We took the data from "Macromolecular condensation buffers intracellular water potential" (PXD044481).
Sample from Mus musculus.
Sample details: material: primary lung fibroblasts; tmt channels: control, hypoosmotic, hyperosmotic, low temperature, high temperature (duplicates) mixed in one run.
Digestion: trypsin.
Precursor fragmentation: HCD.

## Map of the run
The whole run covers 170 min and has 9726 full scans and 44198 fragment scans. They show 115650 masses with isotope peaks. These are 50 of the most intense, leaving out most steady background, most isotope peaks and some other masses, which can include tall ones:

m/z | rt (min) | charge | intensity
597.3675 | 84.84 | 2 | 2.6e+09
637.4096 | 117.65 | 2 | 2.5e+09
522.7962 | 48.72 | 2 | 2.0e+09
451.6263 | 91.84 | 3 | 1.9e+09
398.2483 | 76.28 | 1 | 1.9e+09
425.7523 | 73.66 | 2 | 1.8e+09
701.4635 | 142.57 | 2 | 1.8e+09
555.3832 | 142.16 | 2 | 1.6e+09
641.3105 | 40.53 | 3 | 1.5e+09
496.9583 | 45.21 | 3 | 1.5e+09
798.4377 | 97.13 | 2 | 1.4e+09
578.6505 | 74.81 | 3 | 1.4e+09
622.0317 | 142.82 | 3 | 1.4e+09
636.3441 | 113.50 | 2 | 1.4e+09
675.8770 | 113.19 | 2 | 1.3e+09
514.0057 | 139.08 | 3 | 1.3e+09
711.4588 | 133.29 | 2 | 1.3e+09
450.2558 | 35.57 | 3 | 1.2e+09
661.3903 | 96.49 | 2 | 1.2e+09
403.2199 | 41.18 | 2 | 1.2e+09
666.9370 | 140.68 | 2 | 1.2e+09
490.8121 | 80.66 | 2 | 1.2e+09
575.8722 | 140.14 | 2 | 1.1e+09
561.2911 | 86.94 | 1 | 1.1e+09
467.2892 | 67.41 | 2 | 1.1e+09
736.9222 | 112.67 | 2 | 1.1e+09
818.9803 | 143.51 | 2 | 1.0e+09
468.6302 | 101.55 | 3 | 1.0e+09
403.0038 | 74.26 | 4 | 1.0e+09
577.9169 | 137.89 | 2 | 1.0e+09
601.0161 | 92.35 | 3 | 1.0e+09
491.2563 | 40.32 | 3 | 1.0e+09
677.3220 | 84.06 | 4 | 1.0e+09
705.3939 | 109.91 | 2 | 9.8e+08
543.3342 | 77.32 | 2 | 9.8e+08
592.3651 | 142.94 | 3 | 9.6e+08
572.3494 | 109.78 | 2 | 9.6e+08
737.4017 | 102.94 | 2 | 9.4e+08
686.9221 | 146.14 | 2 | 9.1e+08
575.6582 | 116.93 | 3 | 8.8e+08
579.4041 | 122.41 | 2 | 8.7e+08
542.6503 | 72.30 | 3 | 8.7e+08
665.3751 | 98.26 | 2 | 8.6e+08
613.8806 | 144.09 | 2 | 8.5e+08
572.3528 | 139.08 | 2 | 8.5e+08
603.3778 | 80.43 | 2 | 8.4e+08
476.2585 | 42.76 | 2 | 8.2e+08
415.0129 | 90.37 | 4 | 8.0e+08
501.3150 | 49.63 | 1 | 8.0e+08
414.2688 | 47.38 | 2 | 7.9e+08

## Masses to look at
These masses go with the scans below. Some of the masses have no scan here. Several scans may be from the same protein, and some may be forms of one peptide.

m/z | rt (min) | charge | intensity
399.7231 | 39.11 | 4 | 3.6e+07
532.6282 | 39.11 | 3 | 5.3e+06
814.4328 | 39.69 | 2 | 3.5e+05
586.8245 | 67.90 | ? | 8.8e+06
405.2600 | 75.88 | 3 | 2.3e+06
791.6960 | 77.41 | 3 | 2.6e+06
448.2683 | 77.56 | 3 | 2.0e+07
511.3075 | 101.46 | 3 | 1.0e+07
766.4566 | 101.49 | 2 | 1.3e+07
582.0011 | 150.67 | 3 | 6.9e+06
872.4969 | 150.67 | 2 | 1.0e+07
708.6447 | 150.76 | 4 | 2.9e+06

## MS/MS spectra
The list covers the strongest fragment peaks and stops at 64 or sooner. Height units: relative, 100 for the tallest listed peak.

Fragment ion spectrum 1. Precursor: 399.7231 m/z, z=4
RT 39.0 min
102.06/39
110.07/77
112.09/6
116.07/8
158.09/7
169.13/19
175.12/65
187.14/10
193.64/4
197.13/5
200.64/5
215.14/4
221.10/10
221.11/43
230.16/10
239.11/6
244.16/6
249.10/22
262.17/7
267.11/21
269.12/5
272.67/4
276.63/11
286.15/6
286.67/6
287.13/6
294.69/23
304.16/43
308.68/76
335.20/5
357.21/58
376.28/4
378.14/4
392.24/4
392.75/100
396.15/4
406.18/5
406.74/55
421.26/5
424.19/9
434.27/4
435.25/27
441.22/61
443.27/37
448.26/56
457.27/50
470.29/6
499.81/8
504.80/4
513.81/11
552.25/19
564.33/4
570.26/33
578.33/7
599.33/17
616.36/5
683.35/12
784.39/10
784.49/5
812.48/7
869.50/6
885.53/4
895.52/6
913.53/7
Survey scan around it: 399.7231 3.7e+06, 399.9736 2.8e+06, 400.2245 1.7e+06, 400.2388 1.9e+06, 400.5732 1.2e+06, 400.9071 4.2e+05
Plausible peptides: {"(+229.16)-RTEPVTLEHER": "99%"}
Peak annotations: 110.07 (immonium H) | 308.68 (b3++) | 175.12 (y1) | 441.22 (y3) | 357.21 (b4++) | 448.26 (b6-H2O++) | 406.74 (b5++) | 457.27 (b6++) | 304.16 (y2) | 221.11 (y3++) | 102.06 (immonium E) | 570.26 (y4) | 249.10 (int EH-H2O) | 267.11 (int EH) | 169.13 (int PV-CO) | 552.25 (y4-H2O) | 599.33 (b3-NH3) | 683.35 (y5) | 513.81 (b7++) | 276.63 (y4-H2O++) | 187.14 (int TL-CO) | 784.39 (y6) | 424.19 (y3-NH3) | 812.48 (b5) | 913.53 (b6) | 578.33 (b8++) | 158.09 (y1-NH3) | 287.13 (y2-NH3) | 895.52 (b6-H2O) | 112.09 (immonium R-NH3) | 470.29 (b2-NH3) | 286.15 (y2-H2O) | 244.16 (b2++) | 239.11 (int EH-CO) | 616.36 (b3) | 784.49 (a5) | 197.13 (int PV) | 504.80 (b7-H2O++) | 378.14 (int EHE-H2O) | 215.14 (int TL) | 193.64 (b1++) | 885.53 (a6) | 396.15 (int EHE)

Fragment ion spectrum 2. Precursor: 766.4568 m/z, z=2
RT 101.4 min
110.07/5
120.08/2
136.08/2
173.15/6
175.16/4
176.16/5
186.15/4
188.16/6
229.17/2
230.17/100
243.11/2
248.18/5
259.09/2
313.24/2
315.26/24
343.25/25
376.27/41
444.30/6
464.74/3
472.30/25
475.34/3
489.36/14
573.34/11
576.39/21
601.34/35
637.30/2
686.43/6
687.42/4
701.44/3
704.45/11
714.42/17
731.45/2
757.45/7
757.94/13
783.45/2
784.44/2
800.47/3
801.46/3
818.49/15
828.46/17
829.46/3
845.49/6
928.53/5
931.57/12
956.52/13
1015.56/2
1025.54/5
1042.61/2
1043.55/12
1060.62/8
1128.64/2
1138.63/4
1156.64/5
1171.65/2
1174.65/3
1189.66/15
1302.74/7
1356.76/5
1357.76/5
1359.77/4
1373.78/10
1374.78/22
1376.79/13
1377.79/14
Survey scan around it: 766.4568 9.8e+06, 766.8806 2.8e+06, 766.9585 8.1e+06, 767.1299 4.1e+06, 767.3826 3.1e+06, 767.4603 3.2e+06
Plausible peptides: {"(+229.16)-IEELNQSLK(+229.16)": "99%"}
Peak annotations: 230.17 (cleaved tag) | 376.27 (y1) | 601.34 (b3) | 472.30 (b2) | 343.25 (b1) | 315.26 (a1) | 576.39 (y3) | 828.46 (b5) | 714.42 (b4) | 818.49 (y5) | 1189.66 (y8) | 489.36 (y2) | 956.52 (b6) | 757.94 (prec-NH3++) | 1043.55 (b7) | 931.57 (y6) | 573.34 (a3) | 704.45 (y4) | 1060.62 (y7) | 757.45 (prec-H2O++) | 444.30 (a2) | 686.43 (a4) | 1156.64 (b8) | 928.53 (a6) | 1025.54 (b7-H2O) | 687.42 (y4-NH3) | 1138.63 (b8-H2O) | 801.46 (y5-NH3) | 800.47 (a5) | 1015.56 (a7) | 1171.65 (y8-H2O) | 1128.64 (a8) | 243.11 (int NQ) | 259.09 (int EE) | 1042.61 (y7-H2O)

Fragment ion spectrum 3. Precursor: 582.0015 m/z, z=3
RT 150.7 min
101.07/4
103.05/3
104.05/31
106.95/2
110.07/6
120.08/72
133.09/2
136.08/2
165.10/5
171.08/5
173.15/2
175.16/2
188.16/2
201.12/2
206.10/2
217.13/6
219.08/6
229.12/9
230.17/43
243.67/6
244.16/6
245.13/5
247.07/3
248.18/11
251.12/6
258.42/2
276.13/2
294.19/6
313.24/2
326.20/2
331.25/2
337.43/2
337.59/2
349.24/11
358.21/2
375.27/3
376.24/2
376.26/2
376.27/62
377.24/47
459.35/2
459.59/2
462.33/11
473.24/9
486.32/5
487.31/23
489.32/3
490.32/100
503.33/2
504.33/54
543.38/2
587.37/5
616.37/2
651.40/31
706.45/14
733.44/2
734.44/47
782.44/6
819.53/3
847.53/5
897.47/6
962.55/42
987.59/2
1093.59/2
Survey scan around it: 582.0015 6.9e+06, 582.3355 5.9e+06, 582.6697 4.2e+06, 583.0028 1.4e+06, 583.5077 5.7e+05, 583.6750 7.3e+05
Plausible peptides: {"(+229.16)-FLPFLDMFQK(+229.16)": "99%"}
Peak annotations: 490.32 (b2) | 120.08 (immonium F) | 376.27 (y1) | 504.33 (y2) | 377.24 (b1) | 734.44 (b4) | 230.17 (cleaved tag) | 962.55 (b6) | 651.40 (y3) | 104.05 (immonium M) | 487.31 (y2-NH3) | 706.45 (a4) | 462.33 (a2) | 349.24 (a1) | 473.24 (int PFLD) | 229.12 (int LD) | 244.16 (y2-NH3++) | 897.47 (y5) | 217.13 (int PF-CO) | 782.44 (y4) | 219.08 (int DM-CO) | 486.32 (y2-H2O) | 245.13 (int PF) | 587.37 (b3) | 847.53 (b5) | 101.07 (immonium Q) | 247.07 (int DM) | 819.53 (a5) | 276.13 (int FQ) | 358.21 (int LPF) | 1093.59 (b7) | 201.12 (int LD-CO) | 326.20 (y3++)

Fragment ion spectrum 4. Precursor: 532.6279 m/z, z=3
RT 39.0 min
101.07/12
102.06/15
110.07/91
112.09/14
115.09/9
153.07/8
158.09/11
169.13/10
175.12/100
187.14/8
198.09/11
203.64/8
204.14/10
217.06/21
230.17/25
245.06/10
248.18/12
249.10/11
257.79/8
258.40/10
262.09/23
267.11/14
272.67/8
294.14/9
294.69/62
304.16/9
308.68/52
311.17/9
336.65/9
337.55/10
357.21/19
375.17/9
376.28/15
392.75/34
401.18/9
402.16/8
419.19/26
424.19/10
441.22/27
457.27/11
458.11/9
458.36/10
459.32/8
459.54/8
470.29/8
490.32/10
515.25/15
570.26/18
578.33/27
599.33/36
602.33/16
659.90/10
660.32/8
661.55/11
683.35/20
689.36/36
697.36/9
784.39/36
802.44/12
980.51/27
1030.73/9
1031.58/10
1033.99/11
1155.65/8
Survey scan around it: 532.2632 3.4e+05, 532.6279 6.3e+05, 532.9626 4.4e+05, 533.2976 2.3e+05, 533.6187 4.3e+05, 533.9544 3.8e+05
Same neutral mass as scan 1, in a different charge state and at about the same time. Shared peaks include scan 1's b6++, b8++, y1, y2, y3, y4, y5 and y6.
Plausible peptides: {"(+229.16)-RTEPVTLEHER": "99%"}
Peak annotations: 175.12 (y1) | 110.07 (immonium H) | 308.68 (b3++) | 599.33 (b3-NH3) | 784.39 (y6) | 578.33 (b8++) | 441.22 (y3) | 980.51 (y8) | 683.35 (y5) | 357.21 (b4++) | 570.26 (y4) | 102.06 (immonium E) | 267.11 (int EH) | 112.09 (immonium R-NH3) | 457.27 (b6++) | 158.09 (y1-NH3) | 249.10 (int EH-H2O) | 424.19 (y3-NH3) | 304.16 (y2) | 459.32 (a2) | 1155.65 (b8) | 470.29 (b2-NH3)

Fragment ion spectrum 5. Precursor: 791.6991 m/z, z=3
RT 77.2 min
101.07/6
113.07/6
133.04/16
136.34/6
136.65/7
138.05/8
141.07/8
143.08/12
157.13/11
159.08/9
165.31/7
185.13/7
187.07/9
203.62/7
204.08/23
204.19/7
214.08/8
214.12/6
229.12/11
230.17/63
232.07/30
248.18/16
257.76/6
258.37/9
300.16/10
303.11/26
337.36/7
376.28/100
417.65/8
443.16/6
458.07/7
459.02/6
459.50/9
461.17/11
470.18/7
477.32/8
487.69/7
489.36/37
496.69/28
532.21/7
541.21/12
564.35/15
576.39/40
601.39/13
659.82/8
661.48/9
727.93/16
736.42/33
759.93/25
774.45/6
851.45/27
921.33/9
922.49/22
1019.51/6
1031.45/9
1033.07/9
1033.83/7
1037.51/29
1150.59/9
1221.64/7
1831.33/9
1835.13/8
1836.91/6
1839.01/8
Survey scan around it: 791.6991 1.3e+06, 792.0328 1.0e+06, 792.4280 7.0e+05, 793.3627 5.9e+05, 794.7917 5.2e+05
Plausible peptides: {"C(+57.02)AASGSSSSGSAAAALDADC(+57.02)SLK(+229.16)": "99%"}
Peak annotations: 376.28 (y1) | 230.17 (cleaved tag) | 576.39 (y3) | 489.36 (y2) | 736.42 (y4) | 232.07 (b2) | 1037.51 (y7) | 851.45 (y5) | 303.11 (b3) | 204.08 (a2) | 922.49 (y6) | 133.04 (a1) | 143.08 (int AA) | 229.12 (int LD) | 157.13 (int AL-CO) | 300.16 (int ALD) | 921.33 (b11-H2O) | 1150.59 (y8) | 187.07 (int DA) | 159.08 (int AS) | 141.07 (int AS-H2O) | 1221.64 (y9) | 185.13 (int AL) | 1019.51 (y7-H2O) | 214.12 (int AAA)

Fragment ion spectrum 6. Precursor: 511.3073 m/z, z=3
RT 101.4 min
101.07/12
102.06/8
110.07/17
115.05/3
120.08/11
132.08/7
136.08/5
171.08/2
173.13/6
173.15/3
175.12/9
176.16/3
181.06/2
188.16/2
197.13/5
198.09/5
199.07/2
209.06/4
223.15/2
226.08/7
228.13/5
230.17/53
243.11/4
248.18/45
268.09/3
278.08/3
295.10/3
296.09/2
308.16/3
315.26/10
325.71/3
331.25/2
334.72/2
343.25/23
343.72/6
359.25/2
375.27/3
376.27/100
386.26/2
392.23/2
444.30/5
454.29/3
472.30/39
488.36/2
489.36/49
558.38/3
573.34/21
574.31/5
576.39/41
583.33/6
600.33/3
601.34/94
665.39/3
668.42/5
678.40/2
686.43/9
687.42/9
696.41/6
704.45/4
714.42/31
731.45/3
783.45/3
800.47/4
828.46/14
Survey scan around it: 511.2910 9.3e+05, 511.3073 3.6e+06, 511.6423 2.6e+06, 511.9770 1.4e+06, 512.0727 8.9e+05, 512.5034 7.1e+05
The same neutral mass as scan 2, in a different charge state and at about the same time. Shared peaks include that scan's b2, b3, b4, b5, y1, y2, y3 and y4.
Plausible peptides: {"(+229.16)-IEELNQSLK(+229.16)": "99%"}
Peak annotations: 376.27 (y1) | 601.34 (b3) | 230.17 (cleaved tag) | 489.36 (y2) | 576.39 (y3) | 472.30 (b2) | 714.42 (b4) | 343.25 (b1) | 573.34 (a3) | 828.46 (b5) | 101.07 (immonium Q) | 315.26 (a1) | 687.42 (y4-NH3) | 686.43 (a4) | 102.06 (immonium E) | 343.72 (y4-H2O++) | 583.33 (b3-H2O) | 696.41 (b4-H2O) | 444.30 (a2) | 228.13 (int LN) | 704.45 (y4) | 800.47 (a5) | 243.11 (int NQ) | 454.29 (b2-H2O) | 558.38 (y3-H2O) | 359.25 (y1-NH3)

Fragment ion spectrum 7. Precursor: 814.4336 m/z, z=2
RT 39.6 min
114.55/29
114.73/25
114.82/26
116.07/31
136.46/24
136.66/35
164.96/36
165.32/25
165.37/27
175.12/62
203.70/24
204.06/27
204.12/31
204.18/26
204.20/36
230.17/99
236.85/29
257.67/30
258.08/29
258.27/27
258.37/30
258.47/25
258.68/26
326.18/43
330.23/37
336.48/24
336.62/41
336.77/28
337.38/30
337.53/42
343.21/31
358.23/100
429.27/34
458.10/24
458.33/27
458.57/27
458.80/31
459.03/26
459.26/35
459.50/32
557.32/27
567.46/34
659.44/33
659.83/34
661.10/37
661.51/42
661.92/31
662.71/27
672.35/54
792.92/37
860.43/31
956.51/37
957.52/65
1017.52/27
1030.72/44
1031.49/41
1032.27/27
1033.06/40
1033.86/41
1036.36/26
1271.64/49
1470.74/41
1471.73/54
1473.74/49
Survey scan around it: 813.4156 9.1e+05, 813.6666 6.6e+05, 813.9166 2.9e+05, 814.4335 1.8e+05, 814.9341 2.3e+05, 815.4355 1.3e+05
Plausible peptides: {"(+229.16)-QAQDTSVGPATPAR": "99%"}
Peak annotations: 358.23 (b1) | 230.17 (cleaved tag) | 175.12 (y1) | 672.35 (b4) | 326.18 (y3-NH3) | 330.23 (a1) | 956.51 (y10) | 429.27 (b2) | 343.21 (y3) | 860.43 (b6) | 557.32 (b3)

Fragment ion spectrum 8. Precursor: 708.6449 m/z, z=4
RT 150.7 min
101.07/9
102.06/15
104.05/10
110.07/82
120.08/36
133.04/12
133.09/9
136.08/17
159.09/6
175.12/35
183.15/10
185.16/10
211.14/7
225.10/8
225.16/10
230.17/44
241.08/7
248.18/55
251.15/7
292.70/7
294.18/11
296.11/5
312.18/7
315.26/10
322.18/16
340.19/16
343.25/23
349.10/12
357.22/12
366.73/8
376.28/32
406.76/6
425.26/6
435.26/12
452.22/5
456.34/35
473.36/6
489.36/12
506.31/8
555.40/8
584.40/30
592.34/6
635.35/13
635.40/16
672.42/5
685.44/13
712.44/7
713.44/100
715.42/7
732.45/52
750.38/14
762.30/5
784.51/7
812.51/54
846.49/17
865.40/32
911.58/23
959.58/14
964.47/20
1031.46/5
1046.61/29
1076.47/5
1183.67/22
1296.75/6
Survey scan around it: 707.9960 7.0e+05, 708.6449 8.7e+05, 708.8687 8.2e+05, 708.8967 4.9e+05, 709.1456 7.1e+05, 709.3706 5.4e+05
Plausible peptides: {"(+229.16)-LLQEVVLGMC(+57.02)YLHSLNPPLLHR": "99%"}
Peak annotations: 713.44 (b4) | 110.07 (immonium H) | 812.51 (b5) | 732.45 (y6) | 230.17 (cleaved tag) | 456.34 (b2) | 175.12 (y1) | 584.40 (b3) | 1046.61 (y9) | 911.58 (b6) | 343.25 (b1) | 1183.67 (y10) | 136.08 (immonium Y) | 846.49 (y7) | 635.40 (y5) | 102.06 (immonium E) | 959.58 (y8) | 685.44 (a4) | 349.10 (int GMC(+57.02)) | 133.04 (immonium C(cam)) | 183.15 (int PL-CO) | 315.26 (a1) | 104.05 (immonium M) | 101.07 (immonium Q) | 225.10 (int HS) | 366.73 (y6++) | 784.51 (a5) | 211.14 (int PL) | 251.15 (int LH) | 312.18 (y2) | 715.42 (y6-NH3) | 1296.75 (y11) | 592.34 (y10++) | 425.26 (y3) | 452.22 (int HSLN)

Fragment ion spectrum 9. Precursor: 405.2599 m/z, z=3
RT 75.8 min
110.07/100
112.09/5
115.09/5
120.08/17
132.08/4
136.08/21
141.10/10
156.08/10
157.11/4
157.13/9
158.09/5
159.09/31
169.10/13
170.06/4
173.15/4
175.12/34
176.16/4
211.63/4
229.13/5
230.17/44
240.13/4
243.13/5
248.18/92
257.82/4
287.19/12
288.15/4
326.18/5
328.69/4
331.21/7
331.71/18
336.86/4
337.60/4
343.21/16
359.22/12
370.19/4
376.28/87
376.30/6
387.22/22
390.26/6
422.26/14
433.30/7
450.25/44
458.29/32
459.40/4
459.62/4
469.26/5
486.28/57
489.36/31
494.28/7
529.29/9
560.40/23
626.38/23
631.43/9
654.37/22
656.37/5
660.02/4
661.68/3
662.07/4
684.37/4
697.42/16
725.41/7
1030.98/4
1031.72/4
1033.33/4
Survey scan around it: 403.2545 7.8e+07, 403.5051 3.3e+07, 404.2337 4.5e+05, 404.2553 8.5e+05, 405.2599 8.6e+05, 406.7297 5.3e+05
Plausible peptides: {"RMVVPAALK(+229.16)": "99%"}
Peak annotations: 376.28 (y1) | 486.28 (b4) | 230.17 (cleaved tag) | 458.29 (a4) | 489.36 (y2) | 626.38 (a6) | 560.40 (y3) | 387.22 (b3) | 654.37 (b6) | 697.42 (a7) | 359.22 (a3) | 631.43 (y4) | 725.41 (b7) | 112.09 (immonium R-NH3) | 469.26 (b4-NH3) | 240.13 (int PAA) | 288.15 (b2) | 370.19 (b3-NH3)

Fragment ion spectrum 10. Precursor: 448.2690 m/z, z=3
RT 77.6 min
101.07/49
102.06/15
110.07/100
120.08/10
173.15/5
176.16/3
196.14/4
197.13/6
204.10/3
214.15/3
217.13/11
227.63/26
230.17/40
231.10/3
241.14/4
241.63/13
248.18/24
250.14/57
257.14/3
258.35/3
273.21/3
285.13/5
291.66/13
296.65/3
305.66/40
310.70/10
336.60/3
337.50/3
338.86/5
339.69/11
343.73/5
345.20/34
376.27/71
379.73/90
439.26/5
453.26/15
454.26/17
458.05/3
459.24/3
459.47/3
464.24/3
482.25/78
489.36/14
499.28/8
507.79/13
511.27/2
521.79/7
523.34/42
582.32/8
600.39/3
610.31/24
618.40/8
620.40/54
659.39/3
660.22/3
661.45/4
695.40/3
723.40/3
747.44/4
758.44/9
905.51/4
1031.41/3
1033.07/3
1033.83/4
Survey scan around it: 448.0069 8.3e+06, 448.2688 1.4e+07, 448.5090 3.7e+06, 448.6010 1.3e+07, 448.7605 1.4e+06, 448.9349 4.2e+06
Plausible peptides: {"(+229.16)-DHQLPFK(+229.16)": "98%"}
Peak annotations: 110.07 (immonium H) | 482.25 (b2) | 376.27 (y1) | 620.40 (y3) | 101.07 (immonium Q) | 523.34 (y2) | 305.66 (b3++) | 230.17 (cleaved tag) | 345.20 (b1) | 610.31 (b3) | 454.26 (a2) | 241.63 (b2++) | 120.08 (immonium F) | 310.70 (y3++) | 582.32 (a3) | 464.24 (b2-H2O) | 723.40 (b4) | 296.65 (b3-H2O++) | 695.40 (a4)

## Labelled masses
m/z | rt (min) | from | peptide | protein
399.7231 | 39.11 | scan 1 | (+229.16)-RTEPVTLEHER | Abhd12
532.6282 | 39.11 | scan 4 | (+229.16)-RTEPVTLEHER | Abhd12
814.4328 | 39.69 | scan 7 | (+229.16)-QAQDTSVGPATPAR | Ripk3
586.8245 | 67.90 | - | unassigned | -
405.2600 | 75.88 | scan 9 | RMVVPAALK(+229.16) | Rpl13a
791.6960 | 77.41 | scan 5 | C(+57.02)AASGSSSSGSAAAALDADC(+57.02)SLK(+229.16) | Abhd12
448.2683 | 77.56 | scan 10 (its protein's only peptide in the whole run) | (+229.16)-DHQLPFK(+229.16) | Trmt5 (rests on one peptide)
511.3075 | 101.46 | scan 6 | (+229.16)-IEELNQSLK(+229.16) | Vps35l
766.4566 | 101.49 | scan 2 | (+229.16)-IEELNQSLK(+229.16) | Vps35l
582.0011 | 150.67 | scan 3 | (+229.16)-FLPFLDMFQK(+229.16) | Vps35l
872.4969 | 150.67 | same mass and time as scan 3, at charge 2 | (+229.16)-FLPFLDMFQK(+229.16) | Vps35l
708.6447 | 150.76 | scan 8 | (+229.16)-LLQEVVLGMC(+57.02)YLHSLNPPLLHR | Ripk3

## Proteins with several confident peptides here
- Scans 1, 4 and 5: 2 peptides of Lysophosphatidylserine lipase ABHD12 (Abhd12, Q99LR1). These scans cover residues 4-37 of its 398 residues.
- Scans 2, 3 and 6: 2 peptides of VPS35 endosomal protein-sorting factor-like (Vps35l, Q8BWQ6). These scans cover residues 188-196 and 569-578 of its 963 residues.
- Scans 7 and 8: 2 peptides of Receptor-interacting serine/threonine-protein kinase 3 (Ripk3, Q9QZL0). These scans cover residues 121-142 and 364-377 of its 486 residues.